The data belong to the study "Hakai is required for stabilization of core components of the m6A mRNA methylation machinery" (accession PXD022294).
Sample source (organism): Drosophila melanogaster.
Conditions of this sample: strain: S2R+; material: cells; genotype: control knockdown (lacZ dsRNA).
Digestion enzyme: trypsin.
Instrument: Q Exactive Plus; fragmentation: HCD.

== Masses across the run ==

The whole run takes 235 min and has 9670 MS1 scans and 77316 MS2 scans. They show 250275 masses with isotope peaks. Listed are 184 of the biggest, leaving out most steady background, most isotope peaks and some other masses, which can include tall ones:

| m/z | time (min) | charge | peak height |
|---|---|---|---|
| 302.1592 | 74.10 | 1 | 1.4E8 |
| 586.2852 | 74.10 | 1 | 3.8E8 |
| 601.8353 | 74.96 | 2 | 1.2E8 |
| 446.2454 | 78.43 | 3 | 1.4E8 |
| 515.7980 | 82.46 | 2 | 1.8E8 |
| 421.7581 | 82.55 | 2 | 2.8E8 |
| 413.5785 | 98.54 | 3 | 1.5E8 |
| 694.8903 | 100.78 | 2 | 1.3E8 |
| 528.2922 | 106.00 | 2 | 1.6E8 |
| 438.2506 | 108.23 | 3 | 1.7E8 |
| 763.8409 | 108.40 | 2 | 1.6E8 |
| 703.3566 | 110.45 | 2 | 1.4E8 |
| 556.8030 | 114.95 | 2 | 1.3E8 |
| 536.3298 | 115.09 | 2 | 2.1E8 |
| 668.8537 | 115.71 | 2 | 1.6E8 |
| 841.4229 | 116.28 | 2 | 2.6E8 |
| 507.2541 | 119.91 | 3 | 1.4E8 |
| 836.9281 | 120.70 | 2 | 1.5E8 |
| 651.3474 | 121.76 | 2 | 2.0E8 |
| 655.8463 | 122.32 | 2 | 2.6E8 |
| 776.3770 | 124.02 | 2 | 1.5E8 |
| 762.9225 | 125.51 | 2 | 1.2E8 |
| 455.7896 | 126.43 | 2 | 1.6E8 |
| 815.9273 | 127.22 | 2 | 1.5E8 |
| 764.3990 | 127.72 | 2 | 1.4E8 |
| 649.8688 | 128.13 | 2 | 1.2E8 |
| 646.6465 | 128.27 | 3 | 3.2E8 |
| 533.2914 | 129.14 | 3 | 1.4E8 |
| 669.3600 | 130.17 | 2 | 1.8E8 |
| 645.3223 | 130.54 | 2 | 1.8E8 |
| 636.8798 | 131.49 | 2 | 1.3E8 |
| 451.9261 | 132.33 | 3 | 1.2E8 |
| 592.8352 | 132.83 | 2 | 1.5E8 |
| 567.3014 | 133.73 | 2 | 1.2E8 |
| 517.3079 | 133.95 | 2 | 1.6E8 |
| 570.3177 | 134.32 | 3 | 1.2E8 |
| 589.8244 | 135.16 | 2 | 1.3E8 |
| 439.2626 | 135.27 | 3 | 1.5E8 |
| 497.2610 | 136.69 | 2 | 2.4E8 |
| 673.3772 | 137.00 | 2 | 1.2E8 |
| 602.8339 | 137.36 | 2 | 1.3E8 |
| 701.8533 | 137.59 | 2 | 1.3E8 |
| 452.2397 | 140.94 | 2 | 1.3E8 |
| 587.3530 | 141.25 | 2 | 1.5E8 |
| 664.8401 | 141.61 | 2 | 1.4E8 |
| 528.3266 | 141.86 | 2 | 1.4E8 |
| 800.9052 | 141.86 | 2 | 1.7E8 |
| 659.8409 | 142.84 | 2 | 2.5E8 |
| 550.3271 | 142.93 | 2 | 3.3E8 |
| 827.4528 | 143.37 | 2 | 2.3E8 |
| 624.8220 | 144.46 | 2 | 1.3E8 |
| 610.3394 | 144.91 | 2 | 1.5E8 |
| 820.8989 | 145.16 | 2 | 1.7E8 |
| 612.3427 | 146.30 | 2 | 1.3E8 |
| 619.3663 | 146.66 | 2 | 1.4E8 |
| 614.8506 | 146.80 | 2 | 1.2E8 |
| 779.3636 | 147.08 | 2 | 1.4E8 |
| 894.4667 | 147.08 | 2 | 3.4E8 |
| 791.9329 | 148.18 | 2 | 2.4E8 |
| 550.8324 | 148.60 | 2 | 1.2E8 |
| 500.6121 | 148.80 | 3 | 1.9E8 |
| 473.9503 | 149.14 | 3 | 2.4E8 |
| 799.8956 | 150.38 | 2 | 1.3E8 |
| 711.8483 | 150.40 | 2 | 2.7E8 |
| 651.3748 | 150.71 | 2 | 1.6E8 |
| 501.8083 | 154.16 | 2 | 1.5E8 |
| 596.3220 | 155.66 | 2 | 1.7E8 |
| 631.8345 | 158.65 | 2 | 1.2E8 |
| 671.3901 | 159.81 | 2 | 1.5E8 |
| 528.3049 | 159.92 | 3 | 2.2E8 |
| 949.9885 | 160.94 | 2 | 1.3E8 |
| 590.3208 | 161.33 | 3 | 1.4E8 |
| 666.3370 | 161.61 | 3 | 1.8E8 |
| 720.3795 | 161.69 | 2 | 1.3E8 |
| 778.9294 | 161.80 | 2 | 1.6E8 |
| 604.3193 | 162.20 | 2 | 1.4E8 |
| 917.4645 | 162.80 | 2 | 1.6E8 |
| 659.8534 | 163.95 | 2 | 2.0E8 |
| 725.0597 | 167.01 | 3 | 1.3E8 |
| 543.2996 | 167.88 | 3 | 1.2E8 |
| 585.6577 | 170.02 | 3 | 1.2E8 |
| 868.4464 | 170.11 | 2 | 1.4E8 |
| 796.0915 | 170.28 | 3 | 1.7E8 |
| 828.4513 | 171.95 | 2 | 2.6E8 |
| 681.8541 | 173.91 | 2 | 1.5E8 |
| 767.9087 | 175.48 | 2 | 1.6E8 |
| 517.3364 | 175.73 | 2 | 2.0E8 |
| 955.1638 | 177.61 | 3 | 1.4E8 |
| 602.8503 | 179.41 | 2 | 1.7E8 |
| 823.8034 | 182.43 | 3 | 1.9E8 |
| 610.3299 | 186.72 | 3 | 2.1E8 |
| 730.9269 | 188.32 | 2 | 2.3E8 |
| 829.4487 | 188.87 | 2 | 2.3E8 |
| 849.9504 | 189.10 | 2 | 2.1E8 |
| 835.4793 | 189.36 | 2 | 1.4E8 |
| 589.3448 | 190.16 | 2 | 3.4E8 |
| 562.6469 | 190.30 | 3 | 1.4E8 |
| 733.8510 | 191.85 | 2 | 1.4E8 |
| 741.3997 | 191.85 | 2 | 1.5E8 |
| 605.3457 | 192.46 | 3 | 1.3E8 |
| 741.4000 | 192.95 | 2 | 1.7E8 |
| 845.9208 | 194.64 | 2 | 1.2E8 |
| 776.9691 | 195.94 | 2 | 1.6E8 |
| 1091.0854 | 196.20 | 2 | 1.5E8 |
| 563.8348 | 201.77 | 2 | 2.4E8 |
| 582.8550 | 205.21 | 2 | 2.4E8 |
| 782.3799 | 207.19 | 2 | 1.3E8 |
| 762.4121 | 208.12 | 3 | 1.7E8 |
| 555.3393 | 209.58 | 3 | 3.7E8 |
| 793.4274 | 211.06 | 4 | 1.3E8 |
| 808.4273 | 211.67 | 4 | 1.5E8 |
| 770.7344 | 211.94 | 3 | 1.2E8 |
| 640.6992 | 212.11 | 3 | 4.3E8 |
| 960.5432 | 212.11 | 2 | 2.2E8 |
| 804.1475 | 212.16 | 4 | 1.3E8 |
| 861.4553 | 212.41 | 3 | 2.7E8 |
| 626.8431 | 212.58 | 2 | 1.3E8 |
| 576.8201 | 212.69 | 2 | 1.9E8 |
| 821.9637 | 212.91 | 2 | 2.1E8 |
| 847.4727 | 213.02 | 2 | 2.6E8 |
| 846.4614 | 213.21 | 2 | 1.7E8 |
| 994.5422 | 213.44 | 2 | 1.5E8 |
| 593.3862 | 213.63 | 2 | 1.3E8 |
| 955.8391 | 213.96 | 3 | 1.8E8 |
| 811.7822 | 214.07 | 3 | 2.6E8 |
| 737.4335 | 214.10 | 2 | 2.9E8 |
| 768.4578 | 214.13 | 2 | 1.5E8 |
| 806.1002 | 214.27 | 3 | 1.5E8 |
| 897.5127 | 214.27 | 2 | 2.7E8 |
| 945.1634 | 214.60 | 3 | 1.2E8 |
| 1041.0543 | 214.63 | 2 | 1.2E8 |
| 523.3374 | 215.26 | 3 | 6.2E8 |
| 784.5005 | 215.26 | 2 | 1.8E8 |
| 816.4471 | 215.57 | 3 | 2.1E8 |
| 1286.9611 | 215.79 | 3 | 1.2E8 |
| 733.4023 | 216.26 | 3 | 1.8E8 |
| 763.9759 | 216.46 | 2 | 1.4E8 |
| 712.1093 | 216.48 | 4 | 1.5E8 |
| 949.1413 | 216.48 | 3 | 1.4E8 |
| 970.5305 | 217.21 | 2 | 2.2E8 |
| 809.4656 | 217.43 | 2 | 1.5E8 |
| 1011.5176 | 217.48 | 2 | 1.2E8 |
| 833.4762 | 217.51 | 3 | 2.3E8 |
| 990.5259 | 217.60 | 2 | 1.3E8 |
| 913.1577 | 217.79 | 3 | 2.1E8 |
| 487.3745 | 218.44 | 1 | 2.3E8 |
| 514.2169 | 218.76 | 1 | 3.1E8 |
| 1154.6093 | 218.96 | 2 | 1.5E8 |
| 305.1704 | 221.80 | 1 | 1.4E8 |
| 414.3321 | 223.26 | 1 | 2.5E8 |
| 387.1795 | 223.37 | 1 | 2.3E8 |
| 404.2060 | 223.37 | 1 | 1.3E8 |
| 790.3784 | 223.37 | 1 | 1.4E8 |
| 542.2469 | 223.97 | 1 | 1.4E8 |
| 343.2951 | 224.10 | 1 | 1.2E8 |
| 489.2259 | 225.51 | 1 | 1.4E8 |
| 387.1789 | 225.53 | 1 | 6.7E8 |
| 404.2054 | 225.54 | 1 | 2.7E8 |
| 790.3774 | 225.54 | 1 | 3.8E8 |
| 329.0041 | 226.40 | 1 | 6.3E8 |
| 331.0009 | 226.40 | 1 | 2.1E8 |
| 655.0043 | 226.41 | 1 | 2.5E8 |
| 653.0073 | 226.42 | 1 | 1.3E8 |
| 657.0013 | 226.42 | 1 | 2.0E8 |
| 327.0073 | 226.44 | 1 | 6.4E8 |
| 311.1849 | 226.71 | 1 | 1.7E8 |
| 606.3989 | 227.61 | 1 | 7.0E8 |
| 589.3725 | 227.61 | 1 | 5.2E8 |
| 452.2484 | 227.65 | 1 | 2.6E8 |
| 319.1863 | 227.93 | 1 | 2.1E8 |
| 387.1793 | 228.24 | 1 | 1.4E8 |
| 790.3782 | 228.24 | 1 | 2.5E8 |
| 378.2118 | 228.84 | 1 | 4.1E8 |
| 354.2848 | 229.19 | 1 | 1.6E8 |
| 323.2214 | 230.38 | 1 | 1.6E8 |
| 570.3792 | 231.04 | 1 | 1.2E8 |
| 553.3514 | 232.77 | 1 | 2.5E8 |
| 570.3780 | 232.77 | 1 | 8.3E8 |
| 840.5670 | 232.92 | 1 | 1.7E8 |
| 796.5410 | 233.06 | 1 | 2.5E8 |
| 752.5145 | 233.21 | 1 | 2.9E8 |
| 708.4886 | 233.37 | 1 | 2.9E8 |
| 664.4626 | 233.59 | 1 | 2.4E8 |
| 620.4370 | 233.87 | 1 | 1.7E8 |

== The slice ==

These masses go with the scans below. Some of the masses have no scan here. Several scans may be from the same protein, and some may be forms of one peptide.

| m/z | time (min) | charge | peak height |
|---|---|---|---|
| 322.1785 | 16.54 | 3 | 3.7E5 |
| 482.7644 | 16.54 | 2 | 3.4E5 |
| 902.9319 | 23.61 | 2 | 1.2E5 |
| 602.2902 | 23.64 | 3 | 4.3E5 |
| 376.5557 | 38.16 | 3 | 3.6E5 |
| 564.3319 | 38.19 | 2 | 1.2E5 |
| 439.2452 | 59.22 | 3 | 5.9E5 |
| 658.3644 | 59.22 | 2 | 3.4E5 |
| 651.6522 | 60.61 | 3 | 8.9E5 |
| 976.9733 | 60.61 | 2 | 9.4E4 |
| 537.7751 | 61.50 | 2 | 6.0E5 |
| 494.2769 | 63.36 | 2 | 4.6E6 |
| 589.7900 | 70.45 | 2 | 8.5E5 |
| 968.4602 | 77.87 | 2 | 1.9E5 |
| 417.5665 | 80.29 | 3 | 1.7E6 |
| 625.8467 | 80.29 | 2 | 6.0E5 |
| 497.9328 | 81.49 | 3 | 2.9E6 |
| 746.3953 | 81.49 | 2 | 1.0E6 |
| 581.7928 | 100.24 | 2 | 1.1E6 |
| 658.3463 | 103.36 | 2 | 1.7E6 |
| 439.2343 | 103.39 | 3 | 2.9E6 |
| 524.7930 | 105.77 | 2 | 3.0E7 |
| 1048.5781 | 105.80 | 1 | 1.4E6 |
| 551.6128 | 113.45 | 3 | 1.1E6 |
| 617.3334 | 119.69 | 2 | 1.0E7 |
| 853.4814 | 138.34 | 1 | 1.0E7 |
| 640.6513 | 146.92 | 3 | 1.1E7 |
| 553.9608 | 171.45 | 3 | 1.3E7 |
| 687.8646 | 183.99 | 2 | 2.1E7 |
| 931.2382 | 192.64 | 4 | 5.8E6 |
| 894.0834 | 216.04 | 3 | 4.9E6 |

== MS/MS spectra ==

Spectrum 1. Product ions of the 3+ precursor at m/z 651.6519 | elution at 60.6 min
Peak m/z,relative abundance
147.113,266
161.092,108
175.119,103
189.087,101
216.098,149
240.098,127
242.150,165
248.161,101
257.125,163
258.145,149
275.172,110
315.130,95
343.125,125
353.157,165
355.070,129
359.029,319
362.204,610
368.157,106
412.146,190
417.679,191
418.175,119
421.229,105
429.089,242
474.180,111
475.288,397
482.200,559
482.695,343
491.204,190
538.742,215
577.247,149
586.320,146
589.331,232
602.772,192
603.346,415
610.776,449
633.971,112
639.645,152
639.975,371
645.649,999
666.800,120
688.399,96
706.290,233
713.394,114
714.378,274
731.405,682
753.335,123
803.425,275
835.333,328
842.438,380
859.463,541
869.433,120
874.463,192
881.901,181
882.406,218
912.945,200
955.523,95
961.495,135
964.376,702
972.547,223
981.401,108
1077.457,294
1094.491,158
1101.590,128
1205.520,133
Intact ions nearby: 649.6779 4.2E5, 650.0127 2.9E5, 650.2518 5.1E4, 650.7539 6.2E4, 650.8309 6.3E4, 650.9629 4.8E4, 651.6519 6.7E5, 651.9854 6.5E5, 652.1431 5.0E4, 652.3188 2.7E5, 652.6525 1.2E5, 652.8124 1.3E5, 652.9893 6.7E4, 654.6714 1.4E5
Assigned peaks: 147.113 y1 +K | 275.172 y2 +Q | 362.204 y3 +S | 475.288 y4 +L | 603.346 y5 +Q | 731.405 y6 +Q | 859.463 y7 +Q | 972.547 y8 +L | 1101.590 y9 +E | 869.433 y14^2 | 912.945 y15^2 +S | 216.098 b2 +QS | 981.401 b8 | 491.204 b8^2 | 1094.491 b9 +L | 258.145 y2-NH3 | 586.320 y5-NH3 | 713.394 y6-H2O | 714.378 y6-NH3 | 842.438 y7-NH3 | 421.229 y7-H2O^2 | 955.523 y8-NH3 | 577.247 b5-H2O | 706.290 b6-NH3 | 353.157 b6-H2O^2 | 835.333 b7-NH3 | 417.679 b7-H2O^2 | 418.175 b7-NH3^2 | 964.376 b8-NH3 | 482.200 b8-H2O^2 | 482.695 b8-NH3^2 | 1077.457 b9-NH3 | 538.742 b9-H2O^2 | 1205.520 b10-NH3 | 602.772 b10-H2O^2 | 666.800 b11-H2O^2 | 645.649 prec-H2O^3 | 242.150 internal-LQ | 257.125 internal-QQ
Shortlist:
* QSNQHQEELQQQLSQK - 99%

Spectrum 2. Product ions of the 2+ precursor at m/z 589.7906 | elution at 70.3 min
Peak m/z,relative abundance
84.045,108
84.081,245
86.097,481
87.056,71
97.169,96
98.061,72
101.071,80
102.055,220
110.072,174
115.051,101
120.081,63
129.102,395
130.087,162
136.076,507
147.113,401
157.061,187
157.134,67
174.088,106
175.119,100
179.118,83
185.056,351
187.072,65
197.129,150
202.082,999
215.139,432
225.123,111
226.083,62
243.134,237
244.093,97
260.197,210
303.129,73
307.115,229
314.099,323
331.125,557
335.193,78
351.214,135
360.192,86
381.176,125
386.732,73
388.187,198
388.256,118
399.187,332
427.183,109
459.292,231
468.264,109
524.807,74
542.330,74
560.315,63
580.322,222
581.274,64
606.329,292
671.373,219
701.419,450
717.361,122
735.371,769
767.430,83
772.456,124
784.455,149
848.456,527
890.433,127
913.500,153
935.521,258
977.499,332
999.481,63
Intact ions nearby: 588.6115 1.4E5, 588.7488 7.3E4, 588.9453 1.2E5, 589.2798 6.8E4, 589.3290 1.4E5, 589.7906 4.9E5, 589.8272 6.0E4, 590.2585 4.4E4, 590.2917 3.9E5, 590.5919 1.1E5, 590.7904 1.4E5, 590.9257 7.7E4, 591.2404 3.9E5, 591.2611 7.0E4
Assigned peaks: 147.113 y1 +K | 260.197 y2 +L | 388.256 y3 +Q | 459.292 y4 +A | 606.329 y5 +M(+15.99) | 735.371 y6 +E | 848.456 y7 +L | 977.499 y8 +E | 202.082 b2 +SN | 331.125 b3 +E | 129.102 y1-H2O | 130.087 y1-NH3 | 542.330 y5-CH4SO | 671.373 y6-CH4SO | 717.361 y6-H2O | 784.455 y7-CH4SO | 913.500 y8-CH4SO | 185.056 b2-NH3 | 314.099 b3-NH3 | 427.183 b4-NH3 | 174.088 a2 | 303.129 a3 | 581.274 prec-NH3^2 | 215.139 internal-EL-CO | 225.123 internal-EL-H2O | 226.083 internal-NE-H2O | 243.134 internal-EL | 244.093 internal-NE | 84.045 immonium E-H2O | 84.081 immonium K-NH3 | 86.097 immonium L/I | 87.056 immonium N | 101.071 immonium Q | 102.055 immonium E
Shortlist:
* SNELEM(+15.99)AQLK - 99%

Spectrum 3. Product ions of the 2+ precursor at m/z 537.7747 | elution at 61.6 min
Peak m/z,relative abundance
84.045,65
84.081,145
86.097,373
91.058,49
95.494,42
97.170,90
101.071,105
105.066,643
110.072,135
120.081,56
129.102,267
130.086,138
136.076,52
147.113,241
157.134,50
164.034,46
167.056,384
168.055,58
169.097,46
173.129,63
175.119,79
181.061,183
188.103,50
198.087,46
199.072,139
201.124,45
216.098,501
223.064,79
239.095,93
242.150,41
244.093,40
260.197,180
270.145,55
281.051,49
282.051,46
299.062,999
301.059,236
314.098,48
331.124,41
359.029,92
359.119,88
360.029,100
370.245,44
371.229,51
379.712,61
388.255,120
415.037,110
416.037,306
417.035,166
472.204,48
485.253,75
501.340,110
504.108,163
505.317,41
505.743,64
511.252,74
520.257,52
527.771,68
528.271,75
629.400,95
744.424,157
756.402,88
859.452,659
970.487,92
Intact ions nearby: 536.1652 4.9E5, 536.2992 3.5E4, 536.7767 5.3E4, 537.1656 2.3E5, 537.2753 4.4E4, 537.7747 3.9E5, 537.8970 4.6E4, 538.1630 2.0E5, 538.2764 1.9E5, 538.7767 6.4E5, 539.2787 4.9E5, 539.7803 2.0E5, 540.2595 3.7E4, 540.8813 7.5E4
Assigned peaks: 147.113 y1 +K | 260.197 y2 +L | 388.255 y3 +Q | 501.340 y4 +L | 629.400 y5 +Q | 744.424 y6 +D | 859.452 y7 +D | 216.098 b2 +SQ | 331.124 b3 +D | 129.102 y1-H2O | 130.086 y1-NH3 | 370.245 y3-H2O | 371.229 y3-NH3 | 970.487 y8-NH3 | 485.253 y8-H2O^2 | 198.087 b2-H2O | 199.072 b2-NH3 | 314.098 b3-NH3 | 188.103 a2 | 359.119 internal-QDD | 472.204 internal-DDQL | 84.045 immonium Q-NH3 | 84.081 immonium K-NH3 | 86.097 immonium L/I | 101.071 immonium Q
Shortlist:
* SQDDQLQLK - 99%

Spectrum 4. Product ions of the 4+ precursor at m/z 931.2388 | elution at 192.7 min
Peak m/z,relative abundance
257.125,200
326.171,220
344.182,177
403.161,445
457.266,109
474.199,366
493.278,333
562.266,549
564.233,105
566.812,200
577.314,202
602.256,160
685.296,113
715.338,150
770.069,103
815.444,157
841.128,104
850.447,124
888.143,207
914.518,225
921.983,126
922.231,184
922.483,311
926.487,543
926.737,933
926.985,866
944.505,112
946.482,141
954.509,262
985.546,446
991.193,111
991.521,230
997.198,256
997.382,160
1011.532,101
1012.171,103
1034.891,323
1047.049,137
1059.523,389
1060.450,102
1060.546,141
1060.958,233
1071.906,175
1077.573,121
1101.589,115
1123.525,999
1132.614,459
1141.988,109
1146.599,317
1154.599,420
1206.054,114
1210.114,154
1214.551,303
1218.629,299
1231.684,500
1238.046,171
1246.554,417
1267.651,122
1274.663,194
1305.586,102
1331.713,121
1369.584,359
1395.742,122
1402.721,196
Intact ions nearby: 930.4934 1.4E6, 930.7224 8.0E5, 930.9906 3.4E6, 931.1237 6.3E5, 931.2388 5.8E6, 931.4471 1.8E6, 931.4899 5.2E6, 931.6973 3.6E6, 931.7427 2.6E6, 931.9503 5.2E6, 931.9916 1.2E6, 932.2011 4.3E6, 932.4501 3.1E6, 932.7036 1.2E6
Assigned peaks: 944.505 y8 | 1011.532 y17^2 | 1047.049 y18^2 +A | 1154.599 y20^2 +SQ | 770.069 y20^3 | 1218.629 y21^2 +Q | 850.447 y22^3 +L | 1331.713 y23^2 +L | 888.143 y23^3 | 1395.742 y24^2 +Q | 954.509 y25^3 +A | 997.198 y26^3 +Q | 1034.891 y27^3 +L | 1077.573 y28^3 +Q | 257.125 b2 +QQ | 1059.523 b9 | 926.487 b24^3 | 1210.114 y21-NH3^2 | 403.161 b3-NH3 | 474.199 b4-NH3 | 602.256 b5-NH3 | 715.338 b6-NH3 | 926.737 prec-NH3^4 | 926.985 prec-NH3^4 M+1
Shortlist:
* QQYAQLQAQLLQSQAQIKDQQSHLNELEAQLK with an M+1 precursor - 90%

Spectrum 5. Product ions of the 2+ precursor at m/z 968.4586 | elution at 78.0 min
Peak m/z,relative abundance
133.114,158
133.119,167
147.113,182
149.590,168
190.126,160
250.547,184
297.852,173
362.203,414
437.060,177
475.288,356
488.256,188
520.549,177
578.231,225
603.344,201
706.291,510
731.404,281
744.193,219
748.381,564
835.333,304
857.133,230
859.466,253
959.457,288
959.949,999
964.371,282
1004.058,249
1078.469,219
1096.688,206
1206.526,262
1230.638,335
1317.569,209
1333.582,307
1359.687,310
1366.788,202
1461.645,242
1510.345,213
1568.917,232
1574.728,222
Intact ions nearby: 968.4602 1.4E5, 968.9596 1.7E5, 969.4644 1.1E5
Against scan 1, the neutral mass is about 17.03 Da lighter. Recurring here: that scan's y1, y3, y4, y5, y6 and y7. Moved by the same mass: that scan's b8 to 964.371.
Assigned peaks: 147.113 y1 +K | 362.203 y3 +SQ | 475.288 y4 +L | 603.344 y5 +Q | 731.404 y6 +Q | 859.466 y7 +Q | 1230.638 y10 +EEL | 748.381 y12^2 +HQ | 578.231 b5 | 706.291 b6 +Q | 835.333 b7 +E | 964.371 b8 +E | 1333.582 b11 +LQQ | 1461.645 b12 +Q | 1574.728 b13 +L | 959.457 prec-H2O^2 | 959.949 prec-NH3^2
Shortlist:
* (-17.03)-QSNQHQEELQQQLSQK - 99%

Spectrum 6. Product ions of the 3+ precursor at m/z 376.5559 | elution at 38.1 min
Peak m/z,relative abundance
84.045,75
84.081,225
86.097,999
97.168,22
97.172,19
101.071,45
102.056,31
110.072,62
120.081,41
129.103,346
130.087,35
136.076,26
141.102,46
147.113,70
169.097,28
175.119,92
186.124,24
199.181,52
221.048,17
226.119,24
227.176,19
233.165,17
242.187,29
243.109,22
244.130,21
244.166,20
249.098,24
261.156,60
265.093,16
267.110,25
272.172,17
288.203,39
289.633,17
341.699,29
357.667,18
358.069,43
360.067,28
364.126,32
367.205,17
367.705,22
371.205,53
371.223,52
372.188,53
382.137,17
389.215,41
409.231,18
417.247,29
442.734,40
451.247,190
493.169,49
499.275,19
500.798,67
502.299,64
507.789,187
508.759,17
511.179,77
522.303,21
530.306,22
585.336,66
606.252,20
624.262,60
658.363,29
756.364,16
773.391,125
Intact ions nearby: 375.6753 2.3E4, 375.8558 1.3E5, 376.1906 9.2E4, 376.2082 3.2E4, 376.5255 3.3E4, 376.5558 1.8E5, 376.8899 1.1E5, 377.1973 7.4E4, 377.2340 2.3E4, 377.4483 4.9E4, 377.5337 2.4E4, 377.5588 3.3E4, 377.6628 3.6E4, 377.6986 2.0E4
Assigned peaks: 175.119 y1 +R | 288.203 y2 +L | 530.306 y4 +NQ | 658.363 y5 +Q | 773.391 y6 +D | 451.247 y7^2 +K | 507.789 y8^2 +L | 227.176 b2 +IL | 756.364 y6-NH3 | 442.734 y7-NH3^2 | 499.275 y8-NH3^2 | 199.181 a2 | 242.187 internal-LK | 243.109 internal-QN | 244.130 internal-KD | 372.188 internal-KDQ | 84.045 immonium Q-NH3 | 84.081 immonium K-NH3 | 86.097 immonium L/I | 101.071 immonium Q
Shortlist:
* ILKDQNQLR - 99%

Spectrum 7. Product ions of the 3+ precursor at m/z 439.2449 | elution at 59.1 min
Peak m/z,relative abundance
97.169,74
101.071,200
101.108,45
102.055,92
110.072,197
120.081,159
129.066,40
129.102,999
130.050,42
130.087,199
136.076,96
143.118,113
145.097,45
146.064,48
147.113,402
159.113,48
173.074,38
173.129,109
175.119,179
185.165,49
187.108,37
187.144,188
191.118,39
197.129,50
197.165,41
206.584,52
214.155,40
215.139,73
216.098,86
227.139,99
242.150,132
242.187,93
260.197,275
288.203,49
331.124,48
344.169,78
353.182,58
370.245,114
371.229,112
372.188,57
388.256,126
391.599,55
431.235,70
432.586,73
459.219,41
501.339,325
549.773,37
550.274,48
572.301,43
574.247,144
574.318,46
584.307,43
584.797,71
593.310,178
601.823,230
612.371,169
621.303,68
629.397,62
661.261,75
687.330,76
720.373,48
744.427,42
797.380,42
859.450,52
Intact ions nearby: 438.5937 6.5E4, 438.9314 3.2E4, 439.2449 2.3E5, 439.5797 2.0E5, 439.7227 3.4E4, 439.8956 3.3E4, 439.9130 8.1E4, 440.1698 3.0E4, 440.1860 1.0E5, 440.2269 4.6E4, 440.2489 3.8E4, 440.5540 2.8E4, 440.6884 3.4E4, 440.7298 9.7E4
Relative to scan 3, this peptide measures about 241.18 Da heavier. Recurring here: that scan's y1, y2, y3, y4, y5, y6 and y7. Shifted by that mass: that scan's b3 to 572.301 (b5 here).
Assigned peaks: 147.113 y1 +K | 260.197 y2 +L | 388.256 y3 +Q | 501.339 y4 +L | 629.397 y5 +Q | 744.427 y6 +D | 859.450 y7 +D | 601.823 y10^2 +KSQ | 242.187 b2 +IK | 572.301 b5 +SQD | 687.330 b6 +D | 344.169 b6^2 | 129.102 y1-H2O | 130.087 y1-NH3 | 370.245 y3-H2O | 371.229 y3-NH3 | 612.371 y5-NH3 | 593.310 y10-NH3^2 | 797.380 b7-H2O | 331.124 internal-SQD | 459.219 internal-KSQD | 101.071 immonium Q | 101.108 immonium K
Shortlist:
* IKSQDDQLQLK - 99%

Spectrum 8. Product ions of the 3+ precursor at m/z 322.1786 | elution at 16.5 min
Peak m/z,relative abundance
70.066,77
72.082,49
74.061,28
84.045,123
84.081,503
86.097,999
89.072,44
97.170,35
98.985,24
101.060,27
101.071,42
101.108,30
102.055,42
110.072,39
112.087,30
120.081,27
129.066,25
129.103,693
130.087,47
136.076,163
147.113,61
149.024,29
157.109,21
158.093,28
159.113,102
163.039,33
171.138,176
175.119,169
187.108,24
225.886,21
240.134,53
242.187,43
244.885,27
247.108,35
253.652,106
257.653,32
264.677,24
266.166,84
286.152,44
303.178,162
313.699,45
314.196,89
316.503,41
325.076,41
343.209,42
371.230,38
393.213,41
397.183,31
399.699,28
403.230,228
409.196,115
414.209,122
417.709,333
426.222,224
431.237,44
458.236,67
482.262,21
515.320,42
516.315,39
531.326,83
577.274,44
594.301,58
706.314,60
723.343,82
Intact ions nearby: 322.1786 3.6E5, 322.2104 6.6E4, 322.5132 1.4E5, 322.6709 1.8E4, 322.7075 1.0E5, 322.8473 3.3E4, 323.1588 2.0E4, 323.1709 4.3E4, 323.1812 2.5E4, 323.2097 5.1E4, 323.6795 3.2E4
Assigned peaks: 175.119 y1 +R | 303.178 y2 +Q | 431.237 y3 +Q | 594.301 y4 +Y | 723.343 y5 +E | 426.222 y6^2 +K | 242.187 b2 +LK | 371.230 b3 +E | 157.109 y1-H2O | 158.093 y1-NH3 | 286.152 y2-NH3 | 414.209 y3-NH3 | 577.274 y4-NH3 | 706.314 y5-NH3 | 417.709 y6-NH3^2 | 316.503 prec-NH3^3 | 84.045 immonium E-H2O | 84.081 immonium K-NH3 | 86.097 immonium L/I | 101.071 immonium Q | 101.108 immonium K | 102.055 immonium E | 112.087 immonium R-NH3 | 136.076 immonium Y
Shortlist:
* LKEYQQR - 99%

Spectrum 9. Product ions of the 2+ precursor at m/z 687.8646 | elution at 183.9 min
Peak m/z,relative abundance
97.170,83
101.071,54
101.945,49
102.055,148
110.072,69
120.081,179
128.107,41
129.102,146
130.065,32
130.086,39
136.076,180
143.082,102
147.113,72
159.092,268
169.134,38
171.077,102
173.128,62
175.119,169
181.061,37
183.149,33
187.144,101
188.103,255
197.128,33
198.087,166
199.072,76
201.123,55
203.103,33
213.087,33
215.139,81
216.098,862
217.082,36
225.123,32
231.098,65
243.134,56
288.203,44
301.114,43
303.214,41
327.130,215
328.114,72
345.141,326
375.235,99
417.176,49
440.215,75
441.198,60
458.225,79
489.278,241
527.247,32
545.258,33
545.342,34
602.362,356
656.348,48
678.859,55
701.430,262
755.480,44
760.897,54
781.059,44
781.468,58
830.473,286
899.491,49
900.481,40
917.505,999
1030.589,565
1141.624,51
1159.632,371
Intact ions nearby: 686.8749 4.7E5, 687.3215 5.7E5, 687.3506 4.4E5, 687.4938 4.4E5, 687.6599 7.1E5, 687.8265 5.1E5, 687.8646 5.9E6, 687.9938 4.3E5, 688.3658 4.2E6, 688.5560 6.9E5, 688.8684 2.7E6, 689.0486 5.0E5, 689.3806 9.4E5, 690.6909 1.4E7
Assigned peaks: 175.119 y1 +R | 288.203 y2 +L | 375.235 y3 +S | 489.278 y4 +N | 602.362 y5 +L | 701.430 y6 +V | 830.473 y7 +E | 917.505 y8 +S | 1030.589 y9 +L | 1159.632 y10 +E | 216.098 b2 +NT | 345.141 b3 +E | 458.225 b4 +L | 545.258 b5 +S | 899.491 y8-H2O | 900.481 y8-NH3 | 1141.624 y10-H2O | 198.087 b2-H2O | 199.072 b2-NH3 | 327.130 b3-H2O | 328.114 b3-NH3 | 440.215 b4-H2O | 441.198 b4-NH3 | 527.247 b5-H2O | 188.103 a2 | 678.859 prec-H2O^2 | 173.128 internal-LS-CO | 201.123 internal-LS | 203.103 internal-TE-CO | 213.087 internal-TE-H2O | 215.139 internal-EL-CO | 217.082 internal-SE | 225.123 internal-EL-H2O | 231.098 internal-TE | 243.134 internal-EL | 102.055 immonium E
Shortlist:
* NTELSEVLNSLR - 99%

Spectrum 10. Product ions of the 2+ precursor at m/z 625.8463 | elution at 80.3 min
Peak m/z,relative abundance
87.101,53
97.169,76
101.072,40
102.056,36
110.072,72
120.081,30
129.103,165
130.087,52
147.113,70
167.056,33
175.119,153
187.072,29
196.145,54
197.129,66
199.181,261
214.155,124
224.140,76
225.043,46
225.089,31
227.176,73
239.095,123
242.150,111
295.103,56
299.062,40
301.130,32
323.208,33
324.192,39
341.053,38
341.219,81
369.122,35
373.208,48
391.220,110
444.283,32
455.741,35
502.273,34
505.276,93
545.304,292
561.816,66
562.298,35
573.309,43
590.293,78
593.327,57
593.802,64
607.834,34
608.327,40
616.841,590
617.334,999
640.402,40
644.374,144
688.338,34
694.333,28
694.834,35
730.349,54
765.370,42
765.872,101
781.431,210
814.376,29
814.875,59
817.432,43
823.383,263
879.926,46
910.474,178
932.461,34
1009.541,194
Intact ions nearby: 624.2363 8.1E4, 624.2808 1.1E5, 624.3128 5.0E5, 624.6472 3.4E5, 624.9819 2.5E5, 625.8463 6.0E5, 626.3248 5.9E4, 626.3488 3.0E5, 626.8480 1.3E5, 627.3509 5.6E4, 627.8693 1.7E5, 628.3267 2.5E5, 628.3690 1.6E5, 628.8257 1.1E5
Assigned peaks: 175.119 y1 +R | 545.304 y5 | 644.374 y6 +V | 781.431 y7 +H | 391.220 y7^2 | 910.474 y8 +E | 455.741 y8^2 | 1009.541 y9 +V | 505.276 y9^2 | 561.816 y10^2 +L | 242.150 b2 +QL | 341.219 b3 +V | 224.140 b2-H2O | 323.208 b3-H2O | 324.192 b3-NH3 | 590.293 b5-NH3 | 101.072 a1 | 214.155 a2 | 616.841 prec-H2O^2 | 617.334 prec-NH3^2 | 102.056 immonium E | 110.072 immonium H
Shortlist:
* QLVEHVGALER - 99%

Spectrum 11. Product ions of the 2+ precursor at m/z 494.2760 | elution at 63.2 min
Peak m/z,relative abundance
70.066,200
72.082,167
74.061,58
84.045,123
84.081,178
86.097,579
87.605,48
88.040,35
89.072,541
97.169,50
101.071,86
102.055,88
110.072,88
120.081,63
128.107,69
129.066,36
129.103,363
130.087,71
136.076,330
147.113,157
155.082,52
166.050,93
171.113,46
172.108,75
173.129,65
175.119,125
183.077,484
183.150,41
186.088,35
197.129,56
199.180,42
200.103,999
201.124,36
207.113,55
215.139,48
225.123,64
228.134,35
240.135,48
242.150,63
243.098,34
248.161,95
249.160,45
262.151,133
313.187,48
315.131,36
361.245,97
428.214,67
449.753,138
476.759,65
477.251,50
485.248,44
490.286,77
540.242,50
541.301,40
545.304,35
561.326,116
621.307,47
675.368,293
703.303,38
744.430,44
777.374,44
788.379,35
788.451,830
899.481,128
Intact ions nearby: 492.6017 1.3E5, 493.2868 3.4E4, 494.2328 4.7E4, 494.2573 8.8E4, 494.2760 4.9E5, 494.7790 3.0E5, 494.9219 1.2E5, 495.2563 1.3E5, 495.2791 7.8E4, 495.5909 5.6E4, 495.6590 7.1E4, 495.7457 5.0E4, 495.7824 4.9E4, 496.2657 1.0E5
Assigned peaks: 147.113 y1 +K | 248.161 y2 +T | 361.245 y3 +L | 490.286 y4 +E | 561.326 y5 +A | 675.368 y6 +N | 788.451 y7 +L | 200.103 b2 +AQ | 313.187 b3 +L | 129.103 y1-H2O | 130.087 y1-NH3 | 899.481 y8-NH3 | 449.753 y8-H2O^2 | 183.077 b2-NH3 | 172.108 a2 | 186.088 internal-NA | 197.129 internal-LT-H2O | 215.139 internal-LT | 228.134 internal-LN | 242.150 internal-QL | 315.131 internal-NAE | 428.214 internal-LNAE | 74.061 immonium T | 84.045 immonium E-H2O | 84.081 immonium K-NH3 | 86.097 immonium L/I | 101.071 immonium Q | 102.055 immonium E
Shortlist:
* AQLNAELTK - 99%

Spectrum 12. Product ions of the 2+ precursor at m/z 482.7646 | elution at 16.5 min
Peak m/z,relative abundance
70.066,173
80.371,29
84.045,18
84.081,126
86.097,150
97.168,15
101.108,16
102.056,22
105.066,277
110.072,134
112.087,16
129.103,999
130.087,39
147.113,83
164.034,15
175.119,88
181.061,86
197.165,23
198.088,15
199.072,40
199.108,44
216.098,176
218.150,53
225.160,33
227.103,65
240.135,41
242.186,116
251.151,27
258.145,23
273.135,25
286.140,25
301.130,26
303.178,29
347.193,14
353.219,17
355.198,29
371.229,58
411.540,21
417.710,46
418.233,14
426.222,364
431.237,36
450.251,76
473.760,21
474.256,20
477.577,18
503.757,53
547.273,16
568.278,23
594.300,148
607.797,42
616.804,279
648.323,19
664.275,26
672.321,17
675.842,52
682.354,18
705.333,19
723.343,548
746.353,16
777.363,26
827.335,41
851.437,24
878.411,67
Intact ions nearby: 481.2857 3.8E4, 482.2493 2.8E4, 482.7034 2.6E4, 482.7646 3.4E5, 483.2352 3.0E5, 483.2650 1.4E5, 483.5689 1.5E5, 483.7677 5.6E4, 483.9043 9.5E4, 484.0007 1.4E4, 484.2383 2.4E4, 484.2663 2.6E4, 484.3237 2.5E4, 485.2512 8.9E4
The same neutral mass as scan 8, at another charge and at about the same time. Shared peaks include that scan's b2, b3, y1, y2, y3, y4, y5 and y6^2.
Assigned peaks: 175.119 y1 +R | 303.178 y2 +Q | 431.237 y3 +Q | 594.300 y4 +Y | 723.343 y5 +E | 851.437 y6 +K | 426.222 y6^2 | 242.186 b2 +LK | 371.229 b3 +E | 705.333 y5-H2O | 417.710 y6-NH3^2 | 225.160 b2-NH3 | 353.219 b3-H2O | 473.760 prec-H2O^2 | 474.256 prec-NH3^2 | 84.045 immonium E-H2O | 84.081 immonium K-NH3 | 86.097 immonium L/I | 101.108 immonium K | 102.056 immonium E | 112.087 immonium R-NH3
Shortlist:
* LKEYQQR - 99%
Another precursor seems to contribute: SQPEKTETEAAEK [z=3] - 147.113 y1 | 216.098 b2 | 347.193 y3 | 418.233 y4 | 547.273 y5 | 648.323 y6 | 777.363 y7 | 878.411 y8

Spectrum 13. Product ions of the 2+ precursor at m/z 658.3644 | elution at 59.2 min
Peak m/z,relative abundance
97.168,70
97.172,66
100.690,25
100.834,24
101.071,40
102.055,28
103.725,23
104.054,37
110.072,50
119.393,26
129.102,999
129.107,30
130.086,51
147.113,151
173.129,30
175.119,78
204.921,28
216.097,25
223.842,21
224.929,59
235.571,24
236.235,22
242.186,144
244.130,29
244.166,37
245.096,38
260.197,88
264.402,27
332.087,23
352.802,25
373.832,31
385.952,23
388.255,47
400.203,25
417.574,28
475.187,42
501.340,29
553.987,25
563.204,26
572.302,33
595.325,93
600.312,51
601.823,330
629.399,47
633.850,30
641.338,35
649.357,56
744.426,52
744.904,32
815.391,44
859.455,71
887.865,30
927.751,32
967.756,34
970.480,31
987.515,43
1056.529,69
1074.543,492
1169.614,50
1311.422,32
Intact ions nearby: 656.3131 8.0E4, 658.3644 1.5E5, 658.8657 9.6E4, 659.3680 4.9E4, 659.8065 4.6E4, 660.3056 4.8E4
Same neutral mass as scan 7, at another charge and at about the same time. The peaks in common include that scan's y1, y2, y3, y4, y5, y6, y7 and y10^2.
Assigned peaks: 147.113 y1 +K | 260.197 y2 +L | 388.255 y3 +Q | 501.340 y4 +L | 629.399 y5 +Q | 744.426 y6 +D | 859.455 y7 +D | 987.515 y8 +Q | 1074.543 y9 +S | 601.823 y10^2 +K | 242.186 b2 +IK | 572.302 b5 +SQD | 815.391 b7 +DQ | 1056.529 b9 +LQ | 1169.614 b10 +L | 129.102 y1-H2O | 130.086 y1-NH3 | 970.480 y8-NH3 | 649.357 prec-H2O^2 | 216.097 internal-SQ | 101.071 immonium Q
Shortlist:
* IKSQDDQLQLK - 99%

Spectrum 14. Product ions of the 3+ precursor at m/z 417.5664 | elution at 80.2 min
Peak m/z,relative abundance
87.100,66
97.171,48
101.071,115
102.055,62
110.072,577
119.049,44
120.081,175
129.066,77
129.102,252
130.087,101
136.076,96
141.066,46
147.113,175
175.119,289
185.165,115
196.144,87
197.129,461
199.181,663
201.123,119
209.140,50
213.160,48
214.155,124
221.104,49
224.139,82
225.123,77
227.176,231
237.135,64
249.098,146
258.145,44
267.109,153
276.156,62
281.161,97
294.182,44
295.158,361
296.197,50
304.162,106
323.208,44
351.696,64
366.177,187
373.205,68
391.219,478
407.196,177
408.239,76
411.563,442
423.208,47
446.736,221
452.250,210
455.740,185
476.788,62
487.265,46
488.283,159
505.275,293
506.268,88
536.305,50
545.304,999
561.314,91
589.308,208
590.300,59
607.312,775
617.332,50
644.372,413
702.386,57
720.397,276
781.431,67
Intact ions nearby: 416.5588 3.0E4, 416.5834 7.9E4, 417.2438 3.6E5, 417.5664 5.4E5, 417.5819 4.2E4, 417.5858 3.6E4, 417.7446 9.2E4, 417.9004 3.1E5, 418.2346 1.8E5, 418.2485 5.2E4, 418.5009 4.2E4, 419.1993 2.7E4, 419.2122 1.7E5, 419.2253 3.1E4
The same neutral mass as scan 10, in a different charge state and at about the same time. Recurring here: that scan's y1, y5, y6, y7, y7^2, y8^2 and y9^2.
Assigned peaks: 175.119 y1 +R | 304.162 y2 +E | 488.283 y4 +AL | 545.304 y5 +G | 644.372 y6 +V | 781.431 y7 +H | 391.219 y7^2 | 455.740 y8^2 +E | 505.275 y9^2 +V | 446.736 y8-H2O^2 | 224.139 b2-H2O | 225.123 b2-NH3 | 323.208 b3-H2O | 452.250 b4-H2O | 589.308 b5-H2O | 295.158 b5-H2O^2 | 373.205 b7-H2O^2 | 101.071 a1 | 214.155 a2 | 411.563 prec-H2O^3 | 129.066 internal-GA | 185.165 internal-LV-CO | 209.140 internal-HV-CO | 213.160 internal-LV | 237.135 internal-HV | 249.098 internal-EH-H2O | 267.109 internal-EH | 366.177 internal-VEH | 102.055 immonium E | 110.072 immonium H
Shortlist:
* QLVEHVGALER - 99%

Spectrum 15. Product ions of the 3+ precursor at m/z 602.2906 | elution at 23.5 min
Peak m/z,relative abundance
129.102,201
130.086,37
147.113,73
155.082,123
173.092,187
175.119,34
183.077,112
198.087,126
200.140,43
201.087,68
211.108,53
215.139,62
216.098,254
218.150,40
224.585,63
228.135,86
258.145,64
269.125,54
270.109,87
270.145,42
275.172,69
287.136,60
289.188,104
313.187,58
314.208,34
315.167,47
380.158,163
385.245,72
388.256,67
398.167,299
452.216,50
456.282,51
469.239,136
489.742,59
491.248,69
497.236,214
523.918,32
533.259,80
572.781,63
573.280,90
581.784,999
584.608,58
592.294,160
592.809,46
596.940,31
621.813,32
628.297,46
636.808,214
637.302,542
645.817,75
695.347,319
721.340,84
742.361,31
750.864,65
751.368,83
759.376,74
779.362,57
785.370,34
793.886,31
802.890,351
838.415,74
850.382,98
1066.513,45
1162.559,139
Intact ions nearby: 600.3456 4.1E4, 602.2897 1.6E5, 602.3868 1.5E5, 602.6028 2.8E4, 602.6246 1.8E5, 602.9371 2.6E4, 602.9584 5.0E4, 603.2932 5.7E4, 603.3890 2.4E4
Assigned peaks: 147.113 y1 +K | 275.172 y2 +Q | 491.248 y4 +SE | 592.294 y5 +T | 721.340 y6 +E | 850.382 y7 +E | 489.742 y8^2 +K | 533.259 y9^2 +S | 1162.559 y10 +P | 581.784 y10^2 | 645.817 y11^2 +Q | 695.347 y12^2 +V | 759.376 y13^2 +Q | 802.890 y14^2 +S | 838.415 y15^2 +A | 201.087 b2 +EA | 129.102 y1-H2O | 130.086 y1-NH3 | 258.145 y2-NH3 | 572.781 y10-H2O^2 | 636.808 y11-H2O^2 | 637.302 y11-NH3^2 | 750.864 y13-NH3^2 | 793.886 y14-H2O^2 | 183.077 b2-H2O | 270.109 b3-H2O | 398.167 b4-H2O | 497.236 b5-H2O | 469.239 b9-H2O^2 | 1066.513 b10-H2O | 173.092 a2 | 198.087 internal-SQ-H2O | 200.140 internal-QV-CO | 216.098 internal-SQ | 228.135 internal-QV | 269.125 internal-ASQ-H2O | 287.136 internal-ASQ | 313.187 internal-PSK | 315.167 internal-SQV | 751.368 y13-NH3^2 M+1
Shortlist:
* EASQVQPSKEETSEQK - 99%

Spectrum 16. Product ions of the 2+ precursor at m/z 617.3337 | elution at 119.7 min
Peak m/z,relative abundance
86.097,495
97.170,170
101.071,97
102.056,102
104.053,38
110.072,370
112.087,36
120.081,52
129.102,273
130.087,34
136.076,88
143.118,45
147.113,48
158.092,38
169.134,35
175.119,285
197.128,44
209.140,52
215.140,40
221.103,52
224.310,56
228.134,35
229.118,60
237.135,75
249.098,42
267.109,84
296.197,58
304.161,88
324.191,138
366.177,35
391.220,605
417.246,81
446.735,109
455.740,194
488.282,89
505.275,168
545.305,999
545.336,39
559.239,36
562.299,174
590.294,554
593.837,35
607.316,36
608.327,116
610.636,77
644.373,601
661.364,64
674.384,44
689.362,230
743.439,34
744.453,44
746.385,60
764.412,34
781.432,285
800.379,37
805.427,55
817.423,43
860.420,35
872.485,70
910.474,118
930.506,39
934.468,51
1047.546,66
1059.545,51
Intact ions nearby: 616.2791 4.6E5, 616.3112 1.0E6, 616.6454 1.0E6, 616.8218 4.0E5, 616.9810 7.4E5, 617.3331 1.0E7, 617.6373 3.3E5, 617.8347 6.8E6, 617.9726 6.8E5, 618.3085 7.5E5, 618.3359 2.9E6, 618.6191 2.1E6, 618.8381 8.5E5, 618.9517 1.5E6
Against scan 14, the neutral mass is about 17.02 Da lighter. Recurring here: that scan's y2, y4, y5, y6, y7, y7^2, y8^2 and y9^2.
Assigned peaks: 175.119 y1 +R | 304.161 y2 +E | 417.246 y3 +L | 488.282 y4 +A | 545.305 y5 +G | 644.373 y6 +V | 781.432 y7 +H | 391.220 y7^2 | 910.474 y8 +E | 455.740 y8^2 | 505.275 y9^2 +V | 324.191 b3 +(-17.03)-QLV | 590.294 b5 +EH | 689.362 b6 +V | 746.385 b7 +G | 817.423 b8 +A | 930.506 b9 +L | 1059.545 b10 +E | 158.092 y1-NH3 | 764.412 y7-NH3 | 446.735 y8-H2O^2 | 197.128 a2 | 296.197 a3 | 562.299 a5 | 661.364 a6 | 608.327 prec-H2O^2 | 209.140 internal-HV-CO | 228.134 internal-VGA | 229.118 internal-VE | 237.135 internal-HV | 249.098 internal-EH-H2O | 267.109 internal-EH | 366.177 internal-VEH | 86.097 immonium L/I | 101.071 immonium Q | 102.056 immonium E | 110.072 immonium H | 112.087 immonium R-NH3
Shortlist:
* (-17.03)-QLVEHVGALER - 99%

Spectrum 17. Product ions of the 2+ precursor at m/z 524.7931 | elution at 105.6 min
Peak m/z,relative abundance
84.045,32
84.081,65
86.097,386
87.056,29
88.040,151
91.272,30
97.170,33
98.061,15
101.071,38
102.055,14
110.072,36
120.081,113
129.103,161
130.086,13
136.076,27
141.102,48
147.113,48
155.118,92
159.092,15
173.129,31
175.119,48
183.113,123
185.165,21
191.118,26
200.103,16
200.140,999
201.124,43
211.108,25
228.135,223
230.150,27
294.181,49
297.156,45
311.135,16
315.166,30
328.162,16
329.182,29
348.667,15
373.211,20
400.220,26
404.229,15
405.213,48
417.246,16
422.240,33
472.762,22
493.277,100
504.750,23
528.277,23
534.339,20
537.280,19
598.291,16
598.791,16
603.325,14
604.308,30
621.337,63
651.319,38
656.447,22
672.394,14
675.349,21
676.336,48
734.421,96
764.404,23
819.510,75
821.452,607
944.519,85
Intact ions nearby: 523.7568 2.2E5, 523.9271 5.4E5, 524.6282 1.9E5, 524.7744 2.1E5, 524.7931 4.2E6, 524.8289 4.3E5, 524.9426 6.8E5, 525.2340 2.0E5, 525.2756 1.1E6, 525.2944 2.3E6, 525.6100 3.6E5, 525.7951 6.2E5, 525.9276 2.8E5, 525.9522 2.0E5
Assigned peaks: 147.113 y1 +K | 294.181 y2 +F | 422.240 y3 +Q | 493.277 y4 +A | 621.337 y5 +Q | 734.421 y6 +L | 821.452 y7 +S | 228.135 b2 +NI | 315.166 b3 +S | 129.103 y1-H2O | 130.086 y1-NH3 | 404.229 y3-H2O | 405.213 y3-NH3 | 604.308 y5-NH3 | 211.108 b2-NH3 | 297.156 b3-H2O | 87.056 a1 | 200.140 a2 | 173.129 internal-IS-CO | 183.113 internal-IS-H2O | 200.103 internal-QA | 201.124 internal-IS | 328.162 internal-QAQ | 329.182 internal-SLQ | 400.220 internal-SLQA | 84.045 immonium Q-NH3 | 84.081 immonium K-NH3 | 86.097 immonium L/I | 101.071 immonium Q | 120.081 immonium F
Shortlist:
* NISLQAQFK - 99%

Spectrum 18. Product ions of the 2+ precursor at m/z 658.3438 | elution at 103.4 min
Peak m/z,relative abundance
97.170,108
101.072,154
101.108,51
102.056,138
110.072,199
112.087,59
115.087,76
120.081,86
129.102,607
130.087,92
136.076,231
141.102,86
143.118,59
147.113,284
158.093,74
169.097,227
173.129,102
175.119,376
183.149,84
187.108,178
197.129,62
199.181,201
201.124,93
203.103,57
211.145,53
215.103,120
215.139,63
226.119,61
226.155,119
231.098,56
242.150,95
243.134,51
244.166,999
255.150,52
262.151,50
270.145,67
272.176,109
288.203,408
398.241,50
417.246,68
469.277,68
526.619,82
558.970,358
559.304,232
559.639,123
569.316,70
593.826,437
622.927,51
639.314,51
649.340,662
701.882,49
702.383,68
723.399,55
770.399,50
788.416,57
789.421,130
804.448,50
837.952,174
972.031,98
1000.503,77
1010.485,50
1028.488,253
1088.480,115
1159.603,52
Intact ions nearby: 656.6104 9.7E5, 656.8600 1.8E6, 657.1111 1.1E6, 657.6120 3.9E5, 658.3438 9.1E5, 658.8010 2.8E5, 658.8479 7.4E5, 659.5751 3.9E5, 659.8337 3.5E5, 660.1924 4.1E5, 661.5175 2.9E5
Assigned peaks: 175.119 y1 +R | 288.203 y2 +L | 417.246 y3 +E | 788.416 y6 +ELE | 593.826 y9^2 +REL | 770.399 b6 | 1028.488 b8 +EE | 158.093 y1-NH3 | 639.314 b5-H2O | 1010.485 b8-H2O | 102.056 a1 | 1000.503 a8 | 649.340 prec-H2O^2 | 112.087 immonium R-NH3
Shortlist:
* ERELELEELR - 98%

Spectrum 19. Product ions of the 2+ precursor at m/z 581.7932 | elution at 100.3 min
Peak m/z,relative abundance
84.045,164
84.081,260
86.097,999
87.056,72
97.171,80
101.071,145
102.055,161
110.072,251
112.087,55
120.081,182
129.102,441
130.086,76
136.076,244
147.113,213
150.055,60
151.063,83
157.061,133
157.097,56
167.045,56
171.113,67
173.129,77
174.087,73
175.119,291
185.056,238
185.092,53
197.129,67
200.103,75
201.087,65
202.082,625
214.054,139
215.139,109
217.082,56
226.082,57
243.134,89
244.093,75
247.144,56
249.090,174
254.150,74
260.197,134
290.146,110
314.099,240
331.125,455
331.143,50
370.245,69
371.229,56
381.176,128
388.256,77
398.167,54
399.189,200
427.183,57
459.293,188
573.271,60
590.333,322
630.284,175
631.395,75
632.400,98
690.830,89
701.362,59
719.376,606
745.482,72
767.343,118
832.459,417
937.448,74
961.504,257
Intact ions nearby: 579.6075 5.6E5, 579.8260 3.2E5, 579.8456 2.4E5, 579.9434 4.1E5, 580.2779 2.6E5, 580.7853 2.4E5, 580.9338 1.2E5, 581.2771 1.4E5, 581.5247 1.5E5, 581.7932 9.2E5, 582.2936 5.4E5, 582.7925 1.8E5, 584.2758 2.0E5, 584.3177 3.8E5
Against scan 2, this peptide measures about 15.99 Da lighter. The peaks in common include scan 2's b2, b3, y1, y2, y3 and y4. Shifted by that mass: scan 2's y5 to 590.333, y6 to 719.376, y7 to 832.459, y8 to 961.504.
Assigned peaks: 147.113 y1 +K | 260.197 y2 +L | 388.256 y3 +Q | 459.293 y4 +A | 590.333 y5 +M | 719.376 y6 +E | 832.459 y7 +L | 961.504 y8 +E | 202.082 b2 +SN | 331.125 b3 +E | 129.102 y1-H2O | 130.086 y1-NH3 | 370.245 y3-H2O | 371.229 y3-NH3 | 701.362 y6-H2O | 185.056 b2-NH3 | 314.099 b3-NH3 | 427.183 b4-NH3 | 174.087 a2 | 200.103 internal-AQ | 215.139 internal-EL-CO | 226.082 internal-NE-H2O | 243.134 internal-EL | 244.093 internal-NE | 331.143 internal-MAQ | 84.045 immonium E-H2O | 84.081 immonium K-NH3 | 86.097 immonium L/I | 87.056 immonium N | 101.071 immonium Q | 102.055 immonium E
Shortlist:
* SNELEMAQLK - 99%

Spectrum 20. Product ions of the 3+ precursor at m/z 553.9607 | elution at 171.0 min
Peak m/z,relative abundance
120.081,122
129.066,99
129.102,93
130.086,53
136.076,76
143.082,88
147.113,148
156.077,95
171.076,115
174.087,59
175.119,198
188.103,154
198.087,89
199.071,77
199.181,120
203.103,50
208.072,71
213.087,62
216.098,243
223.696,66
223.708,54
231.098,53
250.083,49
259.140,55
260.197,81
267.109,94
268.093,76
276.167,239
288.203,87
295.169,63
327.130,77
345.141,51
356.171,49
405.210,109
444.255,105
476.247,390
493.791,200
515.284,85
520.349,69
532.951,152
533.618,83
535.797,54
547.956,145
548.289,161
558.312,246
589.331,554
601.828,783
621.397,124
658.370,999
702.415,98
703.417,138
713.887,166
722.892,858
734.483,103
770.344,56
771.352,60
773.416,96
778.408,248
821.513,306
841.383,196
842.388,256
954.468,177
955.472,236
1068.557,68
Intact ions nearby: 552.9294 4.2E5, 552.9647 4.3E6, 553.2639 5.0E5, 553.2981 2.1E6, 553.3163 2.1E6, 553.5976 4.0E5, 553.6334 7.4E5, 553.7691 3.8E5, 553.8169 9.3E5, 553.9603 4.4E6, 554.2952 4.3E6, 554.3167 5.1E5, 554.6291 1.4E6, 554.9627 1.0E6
Against scan 9, this peptide measures about 285.15 Da heavier. Recurring here: scan 9's b2, b3 and y1.
Assigned peaks: 175.119 y1 +R | 444.255 y7^2 | 493.791 y8^2 +V | 558.312 y9^2 +E | 601.828 y10^2 +S | 658.370 y11^2 +L | 722.892 y12^2 +E | 773.416 y13^2 +T | 216.098 b2 +NT | 345.141 b3 +E | 713.887 y12-H2O^2 | 198.087 b2-H2O | 199.071 b2-NH3 | 327.130 b3-H2O | 188.103 a2 | 547.956 prec-H2O^3 | 548.289 prec-NH3^3 | 203.103 internal-TE-CO | 213.087 internal-TE-H2O | 231.098 internal-TE
Shortlist:
* NTELSEVLNSLRER - 99%

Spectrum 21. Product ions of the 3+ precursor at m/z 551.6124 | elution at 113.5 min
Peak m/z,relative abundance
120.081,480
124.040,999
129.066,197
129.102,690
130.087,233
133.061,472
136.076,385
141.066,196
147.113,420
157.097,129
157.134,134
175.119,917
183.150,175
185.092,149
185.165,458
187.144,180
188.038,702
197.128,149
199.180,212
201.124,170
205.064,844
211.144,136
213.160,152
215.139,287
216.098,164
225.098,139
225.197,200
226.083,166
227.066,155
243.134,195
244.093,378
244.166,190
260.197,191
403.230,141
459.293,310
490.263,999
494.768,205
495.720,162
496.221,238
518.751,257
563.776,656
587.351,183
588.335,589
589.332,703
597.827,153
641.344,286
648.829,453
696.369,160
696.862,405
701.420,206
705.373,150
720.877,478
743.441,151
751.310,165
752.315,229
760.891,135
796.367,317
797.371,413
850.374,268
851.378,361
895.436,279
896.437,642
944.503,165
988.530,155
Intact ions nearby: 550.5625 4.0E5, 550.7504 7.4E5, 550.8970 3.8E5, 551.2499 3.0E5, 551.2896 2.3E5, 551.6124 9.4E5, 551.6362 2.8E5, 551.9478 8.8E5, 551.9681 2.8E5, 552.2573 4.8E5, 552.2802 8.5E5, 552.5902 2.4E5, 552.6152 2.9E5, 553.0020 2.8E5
Assigned peaks: 147.113 y1 +K | 260.197 y2 +L | 459.293 y4 +AQ | 588.335 y5 +E | 701.420 y6 +L | 944.503 y8 +NE | 597.827 y10^2 +HL | 641.344 y11^2 +S | 705.373 y12^2 +Q | 244.093 b2 +DQ | 129.102 y1-H2O | 130.087 y1-NH3 | 696.369 y12-H2O^2 | 696.862 y12-NH3^2 | 760.891 y13-NH3^2 | 226.083 b2-H2O | 227.066 b2-NH3 | 216.098 a2
Shortlist:
* DQQSHLNELEAQLK - 99%

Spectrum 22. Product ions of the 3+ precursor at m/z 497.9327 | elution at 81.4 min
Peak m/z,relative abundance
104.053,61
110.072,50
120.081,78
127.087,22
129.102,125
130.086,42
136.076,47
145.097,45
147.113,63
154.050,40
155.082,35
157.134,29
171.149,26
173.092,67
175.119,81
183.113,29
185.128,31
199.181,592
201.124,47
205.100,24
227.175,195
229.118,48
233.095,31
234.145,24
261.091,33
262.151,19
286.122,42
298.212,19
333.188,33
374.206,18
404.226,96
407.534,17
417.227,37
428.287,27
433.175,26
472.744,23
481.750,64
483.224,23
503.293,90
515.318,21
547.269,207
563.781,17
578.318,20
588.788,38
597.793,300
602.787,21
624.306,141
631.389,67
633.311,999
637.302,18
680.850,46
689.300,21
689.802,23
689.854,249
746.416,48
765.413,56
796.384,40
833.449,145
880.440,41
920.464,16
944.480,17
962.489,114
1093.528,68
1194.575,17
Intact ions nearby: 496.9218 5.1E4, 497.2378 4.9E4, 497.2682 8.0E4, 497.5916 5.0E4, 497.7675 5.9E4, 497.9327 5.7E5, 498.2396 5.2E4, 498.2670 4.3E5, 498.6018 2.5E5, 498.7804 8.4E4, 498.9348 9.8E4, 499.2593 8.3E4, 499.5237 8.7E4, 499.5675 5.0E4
Assigned peaks: 175.119 y1 +R | 262.151 y2 +S | 333.188 y3 +A | 404.226 y4 +A | 503.293 y5 +V | 631.389 y6 +K | 746.416 y7 +D | 833.449 y8 +S | 417.227 y8^2 | 962.489 y9 +E | 481.750 y9^2 | 1093.528 y10 +M | 547.269 y10^2 | 1194.575 y11 +T | 597.793 y11^2 | 633.311 y12^2 +A | 689.854 y13^2 +L | 227.175 b2 +LL | 298.212 b3 +A | 944.480 y9-H2O | 472.744 y9-H2O^2 | 588.788 y11-H2O^2 | 624.306 y12-H2O^2 | 680.850 y13-H2O^2 | 199.181 a2 | 145.097 internal-AT-CO | 155.082 internal-AT-H2O | 157.134 internal-LA-CO | 173.092 internal-AT | 185.128 internal-LA | 205.100 internal-TM-CO | 233.095 internal-TM | 261.091 internal-ME | 433.175 internal-ATME | 104.053 immonium M
Shortlist:
* LLATMESDKVAASR - 99%

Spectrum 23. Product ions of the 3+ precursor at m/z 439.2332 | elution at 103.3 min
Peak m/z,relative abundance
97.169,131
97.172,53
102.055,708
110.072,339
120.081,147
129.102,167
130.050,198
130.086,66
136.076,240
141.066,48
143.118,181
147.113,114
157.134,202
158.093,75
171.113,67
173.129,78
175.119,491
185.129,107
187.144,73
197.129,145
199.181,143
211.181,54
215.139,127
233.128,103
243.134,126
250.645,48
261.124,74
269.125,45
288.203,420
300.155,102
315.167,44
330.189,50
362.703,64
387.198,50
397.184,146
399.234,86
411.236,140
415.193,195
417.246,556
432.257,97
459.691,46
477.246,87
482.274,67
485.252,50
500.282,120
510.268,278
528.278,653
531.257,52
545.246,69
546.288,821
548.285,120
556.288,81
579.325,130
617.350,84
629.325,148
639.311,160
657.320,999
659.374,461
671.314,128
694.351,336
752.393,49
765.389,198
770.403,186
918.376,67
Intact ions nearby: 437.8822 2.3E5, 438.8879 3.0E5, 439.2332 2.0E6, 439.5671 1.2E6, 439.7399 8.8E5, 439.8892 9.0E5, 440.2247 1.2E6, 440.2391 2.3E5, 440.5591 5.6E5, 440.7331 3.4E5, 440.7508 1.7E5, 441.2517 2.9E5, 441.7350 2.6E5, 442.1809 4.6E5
The same neutral mass as scan 18, at another charge and at about the same time. The peaks in common include scan 18's b6, y1, y2 and y3.
Assigned peaks: 175.119 y1 +R | 288.203 y2 +L | 417.246 y3 +E | 546.288 y4 +E | 659.374 y5 +L | 330.189 y5^2 | 415.193 b3 +ERE | 528.278 b4 +L | 657.320 b5 +E | 770.403 b6 +L | 158.093 y1-NH3 | 399.234 y3-H2O | 269.125 b2-NH3 | 397.184 b3-H2O | 510.268 b4-H2O | 639.311 b5-H2O | 752.393 b6-H2O | 102.055 a1 | 387.198 a3 | 500.282 a4 | 629.325 a5 | 215.139 internal-EL-CO | 243.134 internal-EL
Shortlist:
* ERELELEELR - 99%
Another precursor seems to contribute: KANYAVDAYFR [z=3] - 477.246 b4 | 485.252 y3 | 548.285 b5 | 556.288 y4 | 671.314 y5

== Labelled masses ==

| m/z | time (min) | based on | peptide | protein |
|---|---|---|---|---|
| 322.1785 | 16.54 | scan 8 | LKEYQQR | GM130 |
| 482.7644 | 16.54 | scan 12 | LKEYQQR | GM130 |
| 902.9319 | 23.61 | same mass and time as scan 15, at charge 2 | EASQVQPSKEETSEQK | GM130 |
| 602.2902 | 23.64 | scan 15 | EASQVQPSKEETSEQK | GM130 |
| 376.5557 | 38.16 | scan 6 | ILKDQNQLR | GM130 |
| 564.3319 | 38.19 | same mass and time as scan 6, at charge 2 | ILKDQNQLR | GM130 |
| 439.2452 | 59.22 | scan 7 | IKSQDDQLQLK | GM130 |
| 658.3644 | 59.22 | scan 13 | IKSQDDQLQLK | GM130 |
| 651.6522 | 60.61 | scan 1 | QSNQHQEELQQQLSQK | GM130 |
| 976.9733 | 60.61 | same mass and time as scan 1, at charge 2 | QSNQHQEELQQQLSQK | GM130 |
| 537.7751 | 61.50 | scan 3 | SQDDQLQLK | GM130 |
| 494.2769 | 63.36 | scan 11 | AQLNAELTK | GM130 |
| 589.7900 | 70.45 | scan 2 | SNELEM(+15.99)AQLK | GM130 |
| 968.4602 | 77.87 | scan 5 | (-17.03)-QSNQHQEELQQQLSQK | GM130 |
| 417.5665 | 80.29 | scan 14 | QLVEHVGALER | GM130 |
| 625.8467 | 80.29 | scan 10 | QLVEHVGALER | GM130 |
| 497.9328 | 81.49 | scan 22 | LLATMESDKVAASR | GM130 |
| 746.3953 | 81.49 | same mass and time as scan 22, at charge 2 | LLATMESDKVAASR | GM130 |
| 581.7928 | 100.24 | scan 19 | SNELEMAQLK | GM130 |
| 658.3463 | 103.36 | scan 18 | ERELELEELR | GM130 |
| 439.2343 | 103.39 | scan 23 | ERELELEELR | GM130 |
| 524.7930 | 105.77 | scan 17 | NISLQAQFK | GM130 |
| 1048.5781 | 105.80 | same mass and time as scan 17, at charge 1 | NISLQAQFK | GM130 |
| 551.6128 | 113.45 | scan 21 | DQQSHLNELEAQLK | GM130 |
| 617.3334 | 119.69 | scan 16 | (-17.03)-QLVEHVGALER | GM130 |
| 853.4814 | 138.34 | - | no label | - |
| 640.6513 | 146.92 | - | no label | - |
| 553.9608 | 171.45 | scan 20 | NTELSEVLNSLRER | GM130 |
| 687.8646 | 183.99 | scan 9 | NTELSEVLNSLR | GM130 |
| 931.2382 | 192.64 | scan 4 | QQYAQLQAQLLQSQAQIKDQQSHLNELEAQLK with an M+1 precursor | GM130 |
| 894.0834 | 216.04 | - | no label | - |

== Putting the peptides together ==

- Scans 1, 2, 3, 4, 5, 6, 7, 8, 9, 10, 11, 12, 13, 14, 15, 16, 17, 18, 19, 20, 21, 22 and 23: 16 peptides of RE72291p (GM130, Q8IGK8). These scans cover residues 65-71, 163-171, 178-196, 216-273, 342-355, 358-368, 373-397, 424-434 and 458-471 of its 840 residues.